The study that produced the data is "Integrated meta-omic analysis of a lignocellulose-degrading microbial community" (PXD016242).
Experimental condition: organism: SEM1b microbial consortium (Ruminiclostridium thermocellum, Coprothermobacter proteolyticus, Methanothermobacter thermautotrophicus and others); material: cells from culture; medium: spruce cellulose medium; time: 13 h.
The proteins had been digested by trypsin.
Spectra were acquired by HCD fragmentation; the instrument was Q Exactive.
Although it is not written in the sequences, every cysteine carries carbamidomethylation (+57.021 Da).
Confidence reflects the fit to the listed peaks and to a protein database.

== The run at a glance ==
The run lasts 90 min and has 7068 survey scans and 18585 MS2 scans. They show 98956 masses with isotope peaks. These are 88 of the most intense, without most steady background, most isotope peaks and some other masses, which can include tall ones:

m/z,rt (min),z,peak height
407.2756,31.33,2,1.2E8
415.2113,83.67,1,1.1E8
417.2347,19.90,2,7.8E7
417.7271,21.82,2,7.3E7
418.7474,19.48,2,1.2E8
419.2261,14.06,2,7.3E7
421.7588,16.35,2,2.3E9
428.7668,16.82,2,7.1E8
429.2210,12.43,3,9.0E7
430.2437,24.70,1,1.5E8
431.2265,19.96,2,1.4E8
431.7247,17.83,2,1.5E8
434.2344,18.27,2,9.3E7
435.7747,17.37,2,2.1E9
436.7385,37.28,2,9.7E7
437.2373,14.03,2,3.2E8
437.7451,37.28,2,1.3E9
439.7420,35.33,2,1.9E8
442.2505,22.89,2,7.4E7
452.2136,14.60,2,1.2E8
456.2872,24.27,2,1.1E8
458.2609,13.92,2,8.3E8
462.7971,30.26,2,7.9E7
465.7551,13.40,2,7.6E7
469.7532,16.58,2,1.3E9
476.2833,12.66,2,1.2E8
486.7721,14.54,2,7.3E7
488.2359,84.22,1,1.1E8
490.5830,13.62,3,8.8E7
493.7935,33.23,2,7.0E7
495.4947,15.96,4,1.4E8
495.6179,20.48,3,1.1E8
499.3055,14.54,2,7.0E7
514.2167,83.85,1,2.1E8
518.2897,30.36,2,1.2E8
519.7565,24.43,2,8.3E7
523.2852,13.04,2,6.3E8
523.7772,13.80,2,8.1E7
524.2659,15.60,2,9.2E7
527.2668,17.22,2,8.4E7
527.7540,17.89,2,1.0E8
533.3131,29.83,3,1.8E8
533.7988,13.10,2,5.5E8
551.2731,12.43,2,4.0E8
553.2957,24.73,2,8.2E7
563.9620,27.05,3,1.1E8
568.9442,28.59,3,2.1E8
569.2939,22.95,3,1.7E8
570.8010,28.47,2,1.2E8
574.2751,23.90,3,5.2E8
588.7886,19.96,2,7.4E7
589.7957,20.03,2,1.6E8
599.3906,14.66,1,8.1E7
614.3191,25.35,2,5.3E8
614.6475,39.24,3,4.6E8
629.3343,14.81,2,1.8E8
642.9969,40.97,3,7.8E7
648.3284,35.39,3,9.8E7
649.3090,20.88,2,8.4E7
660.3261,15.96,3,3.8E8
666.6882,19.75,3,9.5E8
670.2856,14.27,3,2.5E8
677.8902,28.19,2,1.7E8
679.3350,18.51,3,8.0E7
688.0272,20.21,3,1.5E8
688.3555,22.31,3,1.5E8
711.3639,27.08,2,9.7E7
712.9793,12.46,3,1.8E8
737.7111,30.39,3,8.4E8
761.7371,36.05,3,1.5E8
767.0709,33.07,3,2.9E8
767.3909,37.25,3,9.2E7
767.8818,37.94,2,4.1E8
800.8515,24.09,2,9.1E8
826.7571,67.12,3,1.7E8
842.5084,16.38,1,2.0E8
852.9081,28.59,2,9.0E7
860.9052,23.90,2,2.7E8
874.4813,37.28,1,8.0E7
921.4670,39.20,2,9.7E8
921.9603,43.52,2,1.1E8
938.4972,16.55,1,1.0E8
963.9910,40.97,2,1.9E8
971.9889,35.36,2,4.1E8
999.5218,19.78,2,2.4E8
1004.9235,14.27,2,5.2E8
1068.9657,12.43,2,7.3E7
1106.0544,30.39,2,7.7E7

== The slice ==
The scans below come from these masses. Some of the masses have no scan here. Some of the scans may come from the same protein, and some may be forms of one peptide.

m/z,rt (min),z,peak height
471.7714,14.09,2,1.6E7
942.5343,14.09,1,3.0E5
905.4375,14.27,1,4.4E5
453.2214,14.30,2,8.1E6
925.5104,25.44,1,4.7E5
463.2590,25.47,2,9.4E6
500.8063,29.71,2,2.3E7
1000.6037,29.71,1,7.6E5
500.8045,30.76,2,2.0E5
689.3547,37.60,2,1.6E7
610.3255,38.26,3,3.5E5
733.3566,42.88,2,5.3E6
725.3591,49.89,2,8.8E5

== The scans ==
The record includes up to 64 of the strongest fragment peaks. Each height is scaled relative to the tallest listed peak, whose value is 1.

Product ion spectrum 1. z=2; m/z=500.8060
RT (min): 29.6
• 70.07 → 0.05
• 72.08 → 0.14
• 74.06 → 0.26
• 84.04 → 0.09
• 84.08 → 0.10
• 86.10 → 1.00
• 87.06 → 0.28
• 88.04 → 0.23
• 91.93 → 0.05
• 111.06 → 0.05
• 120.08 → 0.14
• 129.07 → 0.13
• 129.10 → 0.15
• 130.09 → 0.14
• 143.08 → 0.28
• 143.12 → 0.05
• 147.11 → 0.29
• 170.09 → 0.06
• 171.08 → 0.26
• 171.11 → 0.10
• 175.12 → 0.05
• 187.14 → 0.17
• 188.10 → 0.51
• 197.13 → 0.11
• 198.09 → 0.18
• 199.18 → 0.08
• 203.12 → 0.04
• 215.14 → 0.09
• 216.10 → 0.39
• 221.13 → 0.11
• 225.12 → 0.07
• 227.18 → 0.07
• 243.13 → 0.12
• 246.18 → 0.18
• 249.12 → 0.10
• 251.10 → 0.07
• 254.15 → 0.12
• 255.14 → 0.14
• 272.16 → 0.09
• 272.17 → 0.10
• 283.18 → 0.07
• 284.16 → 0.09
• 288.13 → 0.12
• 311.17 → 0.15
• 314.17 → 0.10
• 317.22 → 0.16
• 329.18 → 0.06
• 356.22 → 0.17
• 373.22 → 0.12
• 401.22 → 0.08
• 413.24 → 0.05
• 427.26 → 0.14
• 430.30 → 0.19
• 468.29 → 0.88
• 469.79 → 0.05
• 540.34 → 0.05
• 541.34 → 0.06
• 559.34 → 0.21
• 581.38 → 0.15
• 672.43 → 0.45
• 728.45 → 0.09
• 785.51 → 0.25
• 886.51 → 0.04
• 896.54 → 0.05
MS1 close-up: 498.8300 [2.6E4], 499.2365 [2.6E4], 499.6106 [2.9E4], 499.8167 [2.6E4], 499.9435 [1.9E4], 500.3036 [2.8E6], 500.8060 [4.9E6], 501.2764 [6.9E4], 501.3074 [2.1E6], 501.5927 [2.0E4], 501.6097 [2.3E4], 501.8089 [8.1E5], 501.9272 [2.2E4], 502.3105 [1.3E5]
First choice: NTLLELAVK
Chance of being right: 99%
Source protein: Large ribosomal subunit protein uL10 (rplJ, B5Y932, Coprothermobacter proteolyticus)
Peaks accounted for: {"imm. V": 72.08, "imm. T": 74.06, "imm. E-H2O": 84.04, "imm. K-NH3": 84.08, "imm. L/I": 86.10, "a1": 87.06, "y1-H2O": 129.10, "y1-NH3": 130.09, "int. AV-CO": 143.12, "y1": 147.11, "int. AV": 171.11, "int. TL-CO": 187.14, "a2": 188.10, "int. TL-H2O": 197.13, "b2-H2O": 198.09, "int. LL-CO": 199.18, "int. TL": 215.14, "b2": 216.10, "int. LE-H2O": 225.12, "int. LL": 227.18, "int. LE": 243.13, "y2": 246.18, "b3-H2O": 311.17, "int. ELA": 314.17, "y3": 317.22, "b3": 329.18, "int. LLE": 356.22, "int. ELAV": 413.24, "int. LELA": 427.26, "y4": 430.30, "y5-H2O": 541.34, "y5": 559.34, "y6": 672.43, "y7": 785.51}

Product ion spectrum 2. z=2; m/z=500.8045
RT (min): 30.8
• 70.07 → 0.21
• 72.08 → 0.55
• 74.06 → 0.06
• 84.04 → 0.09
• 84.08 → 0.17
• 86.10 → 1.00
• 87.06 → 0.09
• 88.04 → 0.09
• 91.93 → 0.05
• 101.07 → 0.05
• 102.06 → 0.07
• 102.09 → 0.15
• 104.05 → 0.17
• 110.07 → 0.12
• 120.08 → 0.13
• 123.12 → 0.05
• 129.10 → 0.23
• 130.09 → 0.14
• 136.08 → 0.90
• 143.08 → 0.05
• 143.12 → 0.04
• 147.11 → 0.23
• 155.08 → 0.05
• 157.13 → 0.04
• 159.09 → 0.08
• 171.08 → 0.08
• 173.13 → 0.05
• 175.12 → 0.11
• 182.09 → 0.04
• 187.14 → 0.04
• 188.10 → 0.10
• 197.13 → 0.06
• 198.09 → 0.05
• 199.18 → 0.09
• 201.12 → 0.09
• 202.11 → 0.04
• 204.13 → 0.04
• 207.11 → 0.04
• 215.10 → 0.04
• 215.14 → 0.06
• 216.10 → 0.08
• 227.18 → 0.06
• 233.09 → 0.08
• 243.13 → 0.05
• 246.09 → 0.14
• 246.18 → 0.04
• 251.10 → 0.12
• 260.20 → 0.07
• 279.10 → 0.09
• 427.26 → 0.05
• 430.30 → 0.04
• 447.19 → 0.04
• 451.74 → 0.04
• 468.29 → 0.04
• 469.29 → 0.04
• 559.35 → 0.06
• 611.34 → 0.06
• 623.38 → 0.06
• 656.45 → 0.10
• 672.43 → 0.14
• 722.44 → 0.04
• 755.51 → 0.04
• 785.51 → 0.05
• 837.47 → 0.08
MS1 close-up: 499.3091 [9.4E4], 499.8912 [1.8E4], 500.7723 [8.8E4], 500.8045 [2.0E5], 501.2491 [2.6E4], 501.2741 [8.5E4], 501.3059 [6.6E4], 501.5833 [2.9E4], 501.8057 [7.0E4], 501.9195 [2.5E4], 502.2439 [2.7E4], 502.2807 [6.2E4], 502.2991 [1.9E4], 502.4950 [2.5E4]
The same precursor as scan 1. Shared peaks include that scan's b2, y1, y2, y4, y5, y6 and y7.
First choice: NTLLELAVK
Chance of being right: 99%
Source protein: Large ribosomal subunit protein uL10 (rplJ, B5Y932, Coprothermobacter proteolyticus)
Peaks accounted for: {"imm. V": 72.08, "imm. T": 74.06, "imm. E-H2O": 84.04, "imm. K-NH3": 84.08, "imm. L/I": 86.10, "a1": 87.06, "imm. E": 102.06, "y1-H2O": 129.10, "y1-NH3": 130.09, "y1": 147.11, "a2": 188.10, "b2-H2O": 198.09, "b2": 216.10, "y2": 246.18, "int. LELA": 427.26, "y4": 430.30, "y5": 559.35, "y6": 672.43, "y7": 785.51, "b8-NH3": 837.47}

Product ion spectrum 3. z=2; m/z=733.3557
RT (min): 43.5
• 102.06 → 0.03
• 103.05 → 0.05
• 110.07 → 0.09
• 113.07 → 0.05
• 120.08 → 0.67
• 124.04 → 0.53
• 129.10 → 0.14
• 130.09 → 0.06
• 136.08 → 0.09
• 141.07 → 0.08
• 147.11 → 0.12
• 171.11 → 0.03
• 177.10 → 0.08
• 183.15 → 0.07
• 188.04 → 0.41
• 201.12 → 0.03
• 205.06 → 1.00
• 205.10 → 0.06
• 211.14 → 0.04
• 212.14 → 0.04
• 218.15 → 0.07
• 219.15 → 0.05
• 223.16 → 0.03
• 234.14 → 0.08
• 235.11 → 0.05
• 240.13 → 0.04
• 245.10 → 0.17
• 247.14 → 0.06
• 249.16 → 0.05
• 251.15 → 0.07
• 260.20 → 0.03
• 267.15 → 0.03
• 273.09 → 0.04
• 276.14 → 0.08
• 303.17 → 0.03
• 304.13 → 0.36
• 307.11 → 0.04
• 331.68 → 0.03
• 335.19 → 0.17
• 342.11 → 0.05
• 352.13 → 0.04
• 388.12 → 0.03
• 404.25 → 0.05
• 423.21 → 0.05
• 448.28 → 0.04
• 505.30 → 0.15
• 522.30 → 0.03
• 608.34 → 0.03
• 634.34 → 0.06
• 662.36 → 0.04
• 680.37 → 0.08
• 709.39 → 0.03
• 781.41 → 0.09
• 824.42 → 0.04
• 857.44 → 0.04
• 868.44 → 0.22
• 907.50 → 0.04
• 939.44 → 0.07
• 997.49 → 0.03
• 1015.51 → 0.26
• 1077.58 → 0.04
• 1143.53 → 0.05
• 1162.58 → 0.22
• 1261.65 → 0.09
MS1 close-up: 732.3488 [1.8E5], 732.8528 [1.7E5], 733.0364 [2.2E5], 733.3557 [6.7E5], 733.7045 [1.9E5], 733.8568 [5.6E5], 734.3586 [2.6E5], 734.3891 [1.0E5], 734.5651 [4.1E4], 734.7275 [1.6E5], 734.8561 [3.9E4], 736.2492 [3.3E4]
First choice: GM[+15.9949]VFFSFEGLTSK
Chance of being right: 99%
Source protein: Large ribosomal subunit protein uL10 (rplJ, B5Y932, Coprothermobacter proteolyticus)
Peaks accounted for: {"imm. E": 102.06, "imm. F": 120.08, "y1-H2O": 129.10, "y1-NH3": 130.09, "b2-CH4SO": 141.07, "y1": 147.11, "int. GL": 171.11, "b2": 205.06, "int. VF-CO": 219.15, "y2": 234.14, "int. FS": 235.11, "b3-CH4SO": 240.13, "int. VF": 247.14, "a3": 276.14, "b3": 304.13, "y3": 335.19, "y4": 448.28, "y5": 505.30, "y6": 634.34, "y7": 781.41, "y8": 868.44, "y9-H2O": 997.49, "y9": 1015.51, "y10": 1162.58, "y11": 1261.65}

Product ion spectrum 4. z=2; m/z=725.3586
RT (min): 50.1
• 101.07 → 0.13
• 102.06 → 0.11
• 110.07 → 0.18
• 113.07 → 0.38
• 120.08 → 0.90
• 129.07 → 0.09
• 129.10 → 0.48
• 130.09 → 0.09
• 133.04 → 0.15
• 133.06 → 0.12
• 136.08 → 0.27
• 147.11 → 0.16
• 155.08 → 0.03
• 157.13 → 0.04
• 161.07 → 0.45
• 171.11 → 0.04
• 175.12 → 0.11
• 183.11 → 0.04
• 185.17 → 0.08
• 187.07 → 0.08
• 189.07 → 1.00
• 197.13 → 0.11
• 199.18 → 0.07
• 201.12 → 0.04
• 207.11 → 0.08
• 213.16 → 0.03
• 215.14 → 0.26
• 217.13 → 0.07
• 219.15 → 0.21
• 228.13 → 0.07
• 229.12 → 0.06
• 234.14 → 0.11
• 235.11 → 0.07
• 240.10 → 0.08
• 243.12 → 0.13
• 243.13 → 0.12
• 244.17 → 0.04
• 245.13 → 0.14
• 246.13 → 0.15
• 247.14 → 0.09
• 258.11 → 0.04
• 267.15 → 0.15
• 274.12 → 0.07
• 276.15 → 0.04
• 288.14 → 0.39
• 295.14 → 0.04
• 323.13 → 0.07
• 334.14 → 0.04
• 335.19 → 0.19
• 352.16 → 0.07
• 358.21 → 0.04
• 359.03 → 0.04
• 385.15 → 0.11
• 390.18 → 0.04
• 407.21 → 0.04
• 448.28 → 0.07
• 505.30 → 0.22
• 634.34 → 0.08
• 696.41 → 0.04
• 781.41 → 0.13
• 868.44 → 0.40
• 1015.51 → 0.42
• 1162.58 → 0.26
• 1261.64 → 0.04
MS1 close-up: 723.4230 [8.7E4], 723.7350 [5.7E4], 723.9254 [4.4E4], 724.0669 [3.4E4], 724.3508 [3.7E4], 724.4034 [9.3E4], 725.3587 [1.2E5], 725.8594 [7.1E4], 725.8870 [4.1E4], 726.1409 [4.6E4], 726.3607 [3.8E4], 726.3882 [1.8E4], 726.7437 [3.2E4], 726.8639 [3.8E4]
Compared with scan 3, this peptide measures about 15.99 Da lighter. Recurring here: scan 3's y4, y5, y6, y7, y8, y9, y10 and y11. Moved by the same mass: scan 3's b2 to 189.07, b3 to 288.14.
First choice: GMVFFSFEGLTSK
Chance of being right: 99%
Source protein: Large ribosomal subunit protein uL10 (rplJ, B5Y932, Coprothermobacter proteolyticus)
Peaks accounted for: {"imm. E": 102.06, "imm. F": 120.08, "y1-H2O": 129.10, "y1-NH3": 130.09, "y1": 147.11, "a2": 161.07, "int. GL": 171.11, "int. EG": 187.07, "b2": 189.07, "int. LT-H2O": 197.13, "int. FS-CO": 207.11, "int. LT": 215.14, "int. VF-CO": 219.15, "y2": 234.14, "int. FS": 235.11, "int. VF": 247.14, "int. FF-CO": 267.15, "b3": 288.14, "int. FF": 295.14, "int. FEG": 334.14, "y3": 335.19, "y4": 448.28, "y5": 505.30, "y6": 634.34, "y7": 781.41, "y8": 868.44, "y9": 1015.51, "y10": 1162.58, "y11": 1261.64}

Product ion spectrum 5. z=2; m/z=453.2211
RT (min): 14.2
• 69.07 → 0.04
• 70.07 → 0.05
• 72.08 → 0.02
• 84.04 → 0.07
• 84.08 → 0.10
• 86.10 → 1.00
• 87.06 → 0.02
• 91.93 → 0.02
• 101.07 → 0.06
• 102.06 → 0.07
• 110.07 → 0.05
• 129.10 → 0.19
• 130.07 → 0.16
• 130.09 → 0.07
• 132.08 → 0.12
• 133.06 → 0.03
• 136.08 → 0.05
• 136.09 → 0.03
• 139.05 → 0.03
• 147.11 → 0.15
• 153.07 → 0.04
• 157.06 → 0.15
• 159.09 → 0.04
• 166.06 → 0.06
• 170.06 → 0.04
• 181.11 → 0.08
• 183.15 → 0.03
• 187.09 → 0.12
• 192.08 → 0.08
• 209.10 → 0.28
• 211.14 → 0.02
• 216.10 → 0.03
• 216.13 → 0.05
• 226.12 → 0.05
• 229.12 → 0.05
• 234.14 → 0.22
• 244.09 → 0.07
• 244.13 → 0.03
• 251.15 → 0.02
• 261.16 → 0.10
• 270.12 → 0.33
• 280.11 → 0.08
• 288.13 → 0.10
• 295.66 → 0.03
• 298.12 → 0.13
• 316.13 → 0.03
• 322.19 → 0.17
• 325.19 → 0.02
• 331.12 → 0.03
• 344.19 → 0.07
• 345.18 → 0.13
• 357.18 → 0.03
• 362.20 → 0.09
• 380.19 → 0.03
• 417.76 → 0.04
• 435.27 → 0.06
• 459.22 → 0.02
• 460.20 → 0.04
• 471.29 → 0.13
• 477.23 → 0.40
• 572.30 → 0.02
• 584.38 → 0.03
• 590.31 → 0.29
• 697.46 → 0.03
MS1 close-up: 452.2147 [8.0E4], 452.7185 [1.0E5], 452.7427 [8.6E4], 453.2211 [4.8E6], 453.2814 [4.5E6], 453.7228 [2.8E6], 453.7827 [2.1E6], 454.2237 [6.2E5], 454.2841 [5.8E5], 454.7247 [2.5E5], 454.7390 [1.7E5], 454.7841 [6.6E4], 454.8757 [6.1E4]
First choice: EWIDQSK
Chance of being right: 90%
Source protein: Large ribosomal subunit protein uL10 (rplJ, B5Y932, Coprothermobacter proteolyticus)
Peaks accounted for: {"imm. E-H2O": 84.04, "imm. K-NH3": 84.08, "imm. L/I": 86.10, "imm. Q": 101.07, "a1": 102.06, "y1-H2O": 129.10, "y1-NH3": 130.09, "y1": 147.11, "imm. W": 159.09, "int. QS": 216.10, "y2-H2O": 216.13, "int. ID": 229.12, "y2": 234.14, "int. DQ": 244.09, "a2": 288.13, "y5++": 295.66, "b2-H2O": 298.12, "b2": 316.13, "int. DQS": 331.12, "y3-H2O": 344.19, "y3-NH3": 345.18, "int. IDQ": 357.18, "y3": 362.20, "y6-NH3++": 380.19, "y4-H2O": 459.22, "y4-NH3": 460.20, "y4": 477.23, "y5-H2O": 572.30, "y5": 590.31}
Probably mixed in: AHLIPINK/2 at m/z 453.28, with b2 209.10, y2 261.16, b3 322.19, b4 435.27, y4 471.29, y5 584.38, y6 697.46

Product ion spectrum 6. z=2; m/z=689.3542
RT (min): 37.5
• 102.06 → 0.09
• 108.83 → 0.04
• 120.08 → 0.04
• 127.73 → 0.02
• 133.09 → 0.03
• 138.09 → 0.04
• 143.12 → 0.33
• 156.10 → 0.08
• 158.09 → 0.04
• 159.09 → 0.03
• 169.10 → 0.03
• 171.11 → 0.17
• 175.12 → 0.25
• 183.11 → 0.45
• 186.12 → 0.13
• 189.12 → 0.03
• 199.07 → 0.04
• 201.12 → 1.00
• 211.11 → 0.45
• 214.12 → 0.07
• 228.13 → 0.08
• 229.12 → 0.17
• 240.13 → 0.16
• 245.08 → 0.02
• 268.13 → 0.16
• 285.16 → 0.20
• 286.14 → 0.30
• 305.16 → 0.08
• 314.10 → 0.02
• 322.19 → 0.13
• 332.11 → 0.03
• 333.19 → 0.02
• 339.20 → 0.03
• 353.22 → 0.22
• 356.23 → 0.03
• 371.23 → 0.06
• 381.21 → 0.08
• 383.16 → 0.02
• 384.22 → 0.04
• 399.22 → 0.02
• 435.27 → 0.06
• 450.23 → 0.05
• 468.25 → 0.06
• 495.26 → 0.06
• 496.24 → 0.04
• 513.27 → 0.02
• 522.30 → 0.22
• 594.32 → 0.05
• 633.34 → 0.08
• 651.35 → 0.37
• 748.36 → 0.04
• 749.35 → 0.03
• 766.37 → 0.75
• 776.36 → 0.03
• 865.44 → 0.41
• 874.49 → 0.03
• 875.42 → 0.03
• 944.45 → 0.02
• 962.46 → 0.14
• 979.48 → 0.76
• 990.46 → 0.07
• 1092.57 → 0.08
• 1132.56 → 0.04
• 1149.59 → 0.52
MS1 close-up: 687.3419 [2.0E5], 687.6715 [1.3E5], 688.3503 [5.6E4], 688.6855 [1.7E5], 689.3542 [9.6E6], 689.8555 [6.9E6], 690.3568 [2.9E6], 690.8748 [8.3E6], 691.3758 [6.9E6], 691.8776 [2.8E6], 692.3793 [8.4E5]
First choice: EVGLNVDESLFR
Chance of being right: 99%
Source protein: Large ribosomal subunit protein uL10 (rplJ, B5Y932, Coprothermobacter proteolyticus)
Peaks accounted for: {"a1": 102.06, "imm. F": 120.08, "int. GL-CO": 143.12, "y1-NH3": 158.09, "int. GL": 171.11, "y1": 175.12, "int. NV-CO": 186.12, "a2": 201.12, "b2-H2O": 211.11, "int. NV": 214.12, "int. LN": 228.13, "b2": 229.12, "int. DE": 245.08, "b3-H2O": 268.13, "int. GLN": 285.16, "b3": 286.14, "y2-NH3": 305.16, "int. DES-H2O": 314.10, "y2": 322.19, "int. DES": 332.11, "a4": 371.23, "b4-H2O": 381.21, "int. VGLN": 384.22, "b4": 399.22, "y3": 435.27, "b5-H2O": 495.26, "b5-NH3": 496.24, "b5": 513.27, "y4": 522.30, "b6-H2O": 594.32, "y5-H2O": 633.34, "y5": 651.35, "y6-H2O": 748.36, "y6-NH3": 749.35, "y6": 766.37, "y7": 865.44, "y8-NH3": 962.46, "y8": 979.48, "y9": 1092.57, "y10-NH3": 1132.56, "y10": 1149.59}

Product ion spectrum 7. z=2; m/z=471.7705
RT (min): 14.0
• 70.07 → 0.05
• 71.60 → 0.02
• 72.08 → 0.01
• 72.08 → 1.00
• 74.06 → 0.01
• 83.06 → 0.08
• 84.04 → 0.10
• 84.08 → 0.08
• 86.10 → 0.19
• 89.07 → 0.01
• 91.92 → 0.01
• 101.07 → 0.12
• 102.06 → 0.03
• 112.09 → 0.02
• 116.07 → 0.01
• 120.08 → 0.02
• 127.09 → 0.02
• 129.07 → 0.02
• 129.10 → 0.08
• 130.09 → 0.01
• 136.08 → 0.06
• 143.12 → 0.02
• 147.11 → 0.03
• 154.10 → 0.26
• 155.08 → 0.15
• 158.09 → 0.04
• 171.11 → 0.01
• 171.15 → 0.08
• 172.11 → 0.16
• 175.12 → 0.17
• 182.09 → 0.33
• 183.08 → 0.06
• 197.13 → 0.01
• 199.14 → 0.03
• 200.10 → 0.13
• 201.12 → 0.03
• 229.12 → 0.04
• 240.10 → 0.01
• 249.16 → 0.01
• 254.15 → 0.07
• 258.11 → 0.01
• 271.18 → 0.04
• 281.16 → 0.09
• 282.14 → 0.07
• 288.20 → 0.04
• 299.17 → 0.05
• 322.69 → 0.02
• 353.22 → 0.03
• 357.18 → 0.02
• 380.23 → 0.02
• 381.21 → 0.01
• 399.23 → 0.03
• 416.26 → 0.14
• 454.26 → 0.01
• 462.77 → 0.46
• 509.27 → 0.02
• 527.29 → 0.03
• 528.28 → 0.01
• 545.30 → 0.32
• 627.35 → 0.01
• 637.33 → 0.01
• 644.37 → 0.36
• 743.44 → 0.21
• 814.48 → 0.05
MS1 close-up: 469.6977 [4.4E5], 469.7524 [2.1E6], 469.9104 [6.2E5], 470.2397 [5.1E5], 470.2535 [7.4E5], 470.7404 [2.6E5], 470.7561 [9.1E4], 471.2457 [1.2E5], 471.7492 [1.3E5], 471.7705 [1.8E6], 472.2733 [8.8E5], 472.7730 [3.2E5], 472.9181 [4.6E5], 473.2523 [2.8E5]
First choice: QAVVEQLR
Chance of being right: 99%
Source protein: Large ribosomal subunit protein uL10 (rplJ, B5Y932, Coprothermobacter proteolyticus)
Peaks accounted for: {"imm. V": 72.08, "imm. E-H2O": 84.04, "imm. L/I": 86.10, "a1": 101.07, "imm. E": 102.06, "imm. R-NH3": 112.09, "int. AV-CO": 143.12, "y1-NH3": 158.09, "int. AV": 171.11, "int. VV-CO": 171.15, "a2": 172.11, "y1": 175.12, "b2-H2O": 182.09, "b2-NH3": 183.08, "int. VV": 199.14, "b2": 200.10, "int. VE-CO": 201.12, "int. VE": 229.12, "int. EQ-H2O": 240.10, "int. EQ": 258.11, "a3": 271.18, "b3-H2O": 281.16, "b3-NH3": 282.14, "y2": 288.20, "b3": 299.17, "y5++": 322.69, "int. VEQ": 357.18, "b4-H2O": 380.23, "b4-NH3": 381.21, "y3-NH3": 399.23, "y3": 416.26, "p-H2O++": 462.77, "b5-H2O": 509.27, "y4-H2O": 527.29, "y4-NH3": 528.28, "y4": 545.30, "y5-NH3": 627.35, "b6-H2O": 637.33, "y5": 644.37, "y6": 743.44, "y7": 814.48}

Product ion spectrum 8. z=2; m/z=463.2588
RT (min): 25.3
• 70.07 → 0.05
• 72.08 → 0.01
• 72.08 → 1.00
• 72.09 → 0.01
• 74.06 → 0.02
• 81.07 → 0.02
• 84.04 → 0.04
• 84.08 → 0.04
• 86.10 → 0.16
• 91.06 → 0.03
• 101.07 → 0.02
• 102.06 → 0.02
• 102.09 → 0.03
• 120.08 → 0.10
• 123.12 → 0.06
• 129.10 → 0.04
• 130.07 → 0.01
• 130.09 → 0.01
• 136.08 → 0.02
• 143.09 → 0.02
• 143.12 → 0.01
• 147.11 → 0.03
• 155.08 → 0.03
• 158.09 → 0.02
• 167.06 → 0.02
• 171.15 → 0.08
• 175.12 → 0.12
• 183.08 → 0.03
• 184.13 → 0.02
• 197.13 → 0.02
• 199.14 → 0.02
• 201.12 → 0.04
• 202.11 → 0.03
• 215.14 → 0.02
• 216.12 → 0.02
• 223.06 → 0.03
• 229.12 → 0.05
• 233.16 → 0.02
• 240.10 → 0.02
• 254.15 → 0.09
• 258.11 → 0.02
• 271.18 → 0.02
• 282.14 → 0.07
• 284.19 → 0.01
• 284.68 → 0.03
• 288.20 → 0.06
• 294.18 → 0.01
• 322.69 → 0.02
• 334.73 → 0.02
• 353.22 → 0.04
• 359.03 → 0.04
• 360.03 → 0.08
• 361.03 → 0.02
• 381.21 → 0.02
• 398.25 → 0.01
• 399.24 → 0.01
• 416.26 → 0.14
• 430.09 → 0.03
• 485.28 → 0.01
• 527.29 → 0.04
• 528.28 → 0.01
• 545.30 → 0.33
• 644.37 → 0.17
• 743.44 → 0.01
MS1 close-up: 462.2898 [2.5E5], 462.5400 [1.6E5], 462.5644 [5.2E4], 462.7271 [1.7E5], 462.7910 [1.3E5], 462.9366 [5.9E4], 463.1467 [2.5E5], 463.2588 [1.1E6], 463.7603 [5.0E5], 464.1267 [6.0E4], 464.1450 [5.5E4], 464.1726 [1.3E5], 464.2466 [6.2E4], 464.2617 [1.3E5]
Relative to scan 7, this peptide measures about 17.02 Da lighter. The peaks in common include scan 7's y1, y2, y3, y4, y5, y5++ and y6. Shifted by that mass: that scan's b2 to 183.08, b3 to 282.14.
First choice: [-17.0265]-QAVVEQLR
Chance of being right: 99%
Source protein: Large ribosomal subunit protein uL10 (rplJ, B5Y932, Coprothermobacter proteolyticus)
Peaks accounted for: {"imm. V": 72.08, "a1": 84.04, "imm. L/I": 86.10, "imm. Q": 101.07, "imm. E": 102.06, "a2": 155.08, "y1-NH3": 158.09, "int. VV-CO": 171.15, "y1": 175.12, "b2": 183.08, "int. VV": 199.14, "int. VE-CO": 201.12, "int. VE": 229.12, "int. EQ-H2O": 240.10, "a3": 254.15, "int. EQ": 258.11, "y2-NH3": 271.18, "b3": 282.14, "y2": 288.20, "y5++": 322.69, "a4": 353.22, "b4": 381.21, "y3-H2O": 398.25, "y3-NH3": 399.24, "y3": 416.26, "y4-H2O": 527.29, "y4-NH3": 528.28, "y4": 545.30, "y5": 644.37, "y6": 743.44}

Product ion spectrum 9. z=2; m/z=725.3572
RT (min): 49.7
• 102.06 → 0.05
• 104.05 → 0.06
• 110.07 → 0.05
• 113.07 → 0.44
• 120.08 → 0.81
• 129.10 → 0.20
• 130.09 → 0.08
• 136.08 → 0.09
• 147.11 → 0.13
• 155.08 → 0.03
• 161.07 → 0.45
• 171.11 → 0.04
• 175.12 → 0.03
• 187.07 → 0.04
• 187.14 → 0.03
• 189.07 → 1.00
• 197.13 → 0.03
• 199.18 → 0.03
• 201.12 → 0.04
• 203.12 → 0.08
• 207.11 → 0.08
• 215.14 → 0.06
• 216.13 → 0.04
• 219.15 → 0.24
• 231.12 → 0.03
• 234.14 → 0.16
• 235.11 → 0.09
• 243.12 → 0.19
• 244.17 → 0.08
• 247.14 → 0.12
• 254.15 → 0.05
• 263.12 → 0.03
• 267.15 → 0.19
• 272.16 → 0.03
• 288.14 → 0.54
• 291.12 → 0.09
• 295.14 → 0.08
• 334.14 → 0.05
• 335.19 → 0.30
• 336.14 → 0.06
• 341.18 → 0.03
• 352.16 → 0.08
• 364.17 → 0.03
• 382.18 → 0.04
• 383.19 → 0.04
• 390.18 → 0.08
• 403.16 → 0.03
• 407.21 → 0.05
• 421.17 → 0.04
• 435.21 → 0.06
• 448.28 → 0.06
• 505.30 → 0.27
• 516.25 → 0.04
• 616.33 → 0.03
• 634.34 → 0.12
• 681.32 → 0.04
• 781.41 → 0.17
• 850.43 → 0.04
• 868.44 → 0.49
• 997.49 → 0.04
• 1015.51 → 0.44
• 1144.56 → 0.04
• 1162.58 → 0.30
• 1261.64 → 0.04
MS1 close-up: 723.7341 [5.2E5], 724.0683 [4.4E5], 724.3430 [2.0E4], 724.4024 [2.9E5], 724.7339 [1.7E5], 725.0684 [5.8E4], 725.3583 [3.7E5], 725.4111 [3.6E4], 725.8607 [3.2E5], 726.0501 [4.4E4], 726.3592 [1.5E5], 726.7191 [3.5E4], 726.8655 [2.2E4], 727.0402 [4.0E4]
The same precursor as scan 4 and at about the same time. Recurring here: that scan's y4, y5, y6, y7, y8, y9, y10 and y11.
First choice: GMVFFSFEGLTSK
Chance of being right: 99%
Source protein: Large ribosomal subunit protein uL10 (rplJ, B5Y932, Coprothermobacter proteolyticus)
Peaks accounted for: {"imm. E": 102.06, "imm. M": 104.05, "imm. F": 120.08, "y1-H2O": 129.10, "y1-NH3": 130.09, "y1": 147.11, "a2": 161.07, "int. GL": 171.11, "int. EG": 187.07, "int. LT-CO": 187.14, "b2": 189.07, "int. LT-H2O": 197.13, "int. MV-CO": 203.12, "int. FS-CO": 207.11, "int. LT": 215.14, "y2-H2O": 216.13, "int. VF-CO": 219.15, "int. MV": 231.12, "y2": 234.14, "int. FS": 235.11, "int. VF": 247.14, "int. GLT-H2O": 254.15, "int. FF-CO": 267.15, "int. GLT": 272.16, "b3": 288.14, "int. FF": 295.14, "int. FEG": 334.14, "y3": 335.19, "int. FFS-H2O": 364.17, "int. FFS": 382.18, "a4": 407.21, "int. SFEG": 421.17, "b4": 435.21, "y4": 448.28, "y5": 505.30, "y6-H2O": 616.33, "y6": 634.34, "y7": 781.41, "y8-H2O": 850.43, "y8": 868.44, "y9-H2O": 997.49, "y9": 1015.51, "y10-H2O": 1144.56, "y10": 1162.58, "y11": 1261.64}

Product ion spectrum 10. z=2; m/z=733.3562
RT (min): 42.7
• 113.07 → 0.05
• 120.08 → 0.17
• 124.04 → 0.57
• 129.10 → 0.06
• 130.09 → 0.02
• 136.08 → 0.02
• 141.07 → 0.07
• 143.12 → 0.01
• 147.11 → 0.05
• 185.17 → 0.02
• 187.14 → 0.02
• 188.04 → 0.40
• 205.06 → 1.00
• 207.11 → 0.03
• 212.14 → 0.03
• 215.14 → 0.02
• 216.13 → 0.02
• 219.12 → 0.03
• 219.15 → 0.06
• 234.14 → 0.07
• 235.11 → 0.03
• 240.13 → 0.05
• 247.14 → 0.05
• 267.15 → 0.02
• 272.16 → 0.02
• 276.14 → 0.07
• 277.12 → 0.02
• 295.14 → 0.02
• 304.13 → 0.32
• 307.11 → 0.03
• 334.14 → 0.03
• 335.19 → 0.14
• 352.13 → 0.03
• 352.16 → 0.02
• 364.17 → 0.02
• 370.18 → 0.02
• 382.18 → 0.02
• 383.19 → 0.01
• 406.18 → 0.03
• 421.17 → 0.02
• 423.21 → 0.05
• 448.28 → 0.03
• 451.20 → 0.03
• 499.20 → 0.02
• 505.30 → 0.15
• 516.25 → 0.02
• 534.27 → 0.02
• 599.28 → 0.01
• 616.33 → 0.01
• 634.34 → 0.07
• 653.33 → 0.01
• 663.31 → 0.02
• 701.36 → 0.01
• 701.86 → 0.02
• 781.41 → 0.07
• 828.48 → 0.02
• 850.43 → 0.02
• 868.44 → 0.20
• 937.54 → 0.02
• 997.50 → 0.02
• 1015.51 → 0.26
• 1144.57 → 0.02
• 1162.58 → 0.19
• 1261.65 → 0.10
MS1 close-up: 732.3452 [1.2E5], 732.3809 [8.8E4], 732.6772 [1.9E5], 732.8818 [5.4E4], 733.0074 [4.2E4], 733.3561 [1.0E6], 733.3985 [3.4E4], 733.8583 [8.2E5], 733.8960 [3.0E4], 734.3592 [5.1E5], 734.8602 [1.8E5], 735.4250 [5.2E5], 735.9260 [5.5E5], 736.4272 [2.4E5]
Same precursor as scan 3. Recurring here: scan 3's y4, y5, y6, y7, y8, y9, y10 and y11.
First choice: GM[+15.9949]VFFSFEGLTSK
Chance of being right: 99%
Source protein: Large ribosomal subunit protein uL10 (rplJ, B5Y932, Coprothermobacter proteolyticus)
Peaks accounted for: {"imm. F": 120.08, "y1-H2O": 129.10, "y1-NH3": 130.09, "b2-CH4SO": 141.07, "y1": 147.11, "int. LT-CO": 187.14, "b2": 205.06, "int. FS-CO": 207.11, "int. LT": 215.14, "y2-H2O": 216.13, "int. VF-CO": 219.15, "y2": 234.14, "int. FS": 235.11, "b3-CH4SO": 240.13, "int. VF": 247.14, "int. FF-CO": 267.15, "int. GLT": 272.16, "a3": 276.14, "int. FE": 277.12, "int. FF": 295.14, "b3": 304.13, "int. FEG": 334.14, "y3": 335.19, "int. FFS-H2O": 364.17, "int. FFS": 382.18, "int. SFEG": 421.17, "a4": 423.21, "y4": 448.28, "b4": 451.20, "y5": 505.30, "b5-CH4SO": 534.27, "y6-H2O": 616.33, "y6": 634.34, "p-CH4SO++": 701.36, "p-CH4SO++ iso1": 701.86, "y7": 781.41, "y8-H2O": 850.43, "y8": 868.44, "y9-H2O": 997.50, "y9": 1015.51, "y10-H2O": 1144.57, "y10": 1162.58, "y11": 1261.65}

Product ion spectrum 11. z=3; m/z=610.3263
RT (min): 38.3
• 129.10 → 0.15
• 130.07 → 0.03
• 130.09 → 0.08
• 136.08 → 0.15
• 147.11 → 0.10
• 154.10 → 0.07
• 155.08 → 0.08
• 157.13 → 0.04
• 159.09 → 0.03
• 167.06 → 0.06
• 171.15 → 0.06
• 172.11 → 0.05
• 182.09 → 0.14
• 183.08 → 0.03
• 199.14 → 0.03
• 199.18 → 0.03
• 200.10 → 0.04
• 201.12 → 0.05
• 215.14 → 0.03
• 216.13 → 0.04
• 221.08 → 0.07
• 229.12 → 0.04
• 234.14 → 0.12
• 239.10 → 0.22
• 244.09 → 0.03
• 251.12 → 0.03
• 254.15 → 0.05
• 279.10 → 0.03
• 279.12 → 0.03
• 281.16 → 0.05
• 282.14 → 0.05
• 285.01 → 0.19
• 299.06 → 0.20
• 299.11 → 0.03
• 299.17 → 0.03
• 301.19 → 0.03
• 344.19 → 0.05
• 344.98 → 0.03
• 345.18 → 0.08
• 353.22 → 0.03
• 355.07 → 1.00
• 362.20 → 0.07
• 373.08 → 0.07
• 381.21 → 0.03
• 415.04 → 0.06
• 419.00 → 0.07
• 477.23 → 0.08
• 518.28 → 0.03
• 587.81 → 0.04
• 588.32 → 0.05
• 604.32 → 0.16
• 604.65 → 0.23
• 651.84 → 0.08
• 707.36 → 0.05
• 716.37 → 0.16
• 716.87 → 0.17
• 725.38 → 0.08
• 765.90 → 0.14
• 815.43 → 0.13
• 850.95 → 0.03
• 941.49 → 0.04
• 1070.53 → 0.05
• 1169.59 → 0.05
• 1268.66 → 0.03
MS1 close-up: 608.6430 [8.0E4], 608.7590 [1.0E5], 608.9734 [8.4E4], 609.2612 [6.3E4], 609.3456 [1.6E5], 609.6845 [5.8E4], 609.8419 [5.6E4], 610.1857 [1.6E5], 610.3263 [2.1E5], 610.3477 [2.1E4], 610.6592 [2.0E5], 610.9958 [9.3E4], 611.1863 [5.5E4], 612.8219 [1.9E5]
Against scan 7, this peptide measures about 886.43 Da heavier. The peaks in common include that scan's b2 and b3. Shifted by that mass, divided by the ion's charge: scan 7's y5++ to 765.90 (y12++ here).
First choice: QAVVEQLREWIDQSK
Chance of being right: 99%
Source protein: Large ribosomal subunit protein uL10 (rplJ, B5Y932, Coprothermobacter proteolyticus)
Peaks accounted for: {"y1-H2O": 129.10, "y1-NH3": 130.09, "y1": 147.11, "imm. W": 159.09, "a2": 172.11, "b2-H2O": 182.09, "b2-NH3": 183.08, "b2": 200.10, "y2-H2O": 216.13, "y2": 234.14, "b3-H2O": 281.16, "b3-NH3": 282.14, "b3": 299.17, "y3-H2O": 344.19, "y3-NH3": 345.18, "y3": 362.20, "b4-NH3": 381.21, "y4": 477.23, "b9-H2O++": 518.28, "y9++": 587.81, "y9++ iso1": 588.32, "p-H2O+++": 604.32, "p-H2O+++ iso1": 604.65, "y10++": 651.84, "y11-H2O++": 707.36, "y11++": 716.37, "y11++ iso1": 716.87, "b12-H2O++": 725.38, "y12++": 765.90, "y13++": 815.43, "y14++": 850.95}

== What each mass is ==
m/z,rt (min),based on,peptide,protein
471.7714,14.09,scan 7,QAVVEQLR,rplJ
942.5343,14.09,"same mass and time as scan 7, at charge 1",QAVVEQLR,rplJ
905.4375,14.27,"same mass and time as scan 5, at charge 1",EWIDQSK,rplJ
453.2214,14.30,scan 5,EWIDQSK,rplJ
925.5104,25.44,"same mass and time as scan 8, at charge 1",[-17.0265]-QAVVEQLR,rplJ
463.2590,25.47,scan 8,[-17.0265]-QAVVEQLR,rplJ
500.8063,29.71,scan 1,NTLLELAVK,rplJ
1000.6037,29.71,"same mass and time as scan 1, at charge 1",NTLLELAVK,rplJ
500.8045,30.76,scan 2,NTLLELAVK,rplJ
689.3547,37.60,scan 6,EVGLNVDESLFR,rplJ
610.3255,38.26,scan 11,QAVVEQLREWIDQSK,rplJ
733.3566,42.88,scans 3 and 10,GM[+15.9949]VFFSFEGLTSK,rplJ
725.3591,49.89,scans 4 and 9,GMVFFSFEGLTSK,rplJ

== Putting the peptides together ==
- Scans 1, 2, 3, 4, 5, 6, 7, 8, 9, 10 and 11: 6 peptides of Large ribosomal subunit protein uL10 (rplJ, B5Y932, Coprothermobacter proteolyticus). These scans cover residues 9-36 and 57-77 of its 176 residues.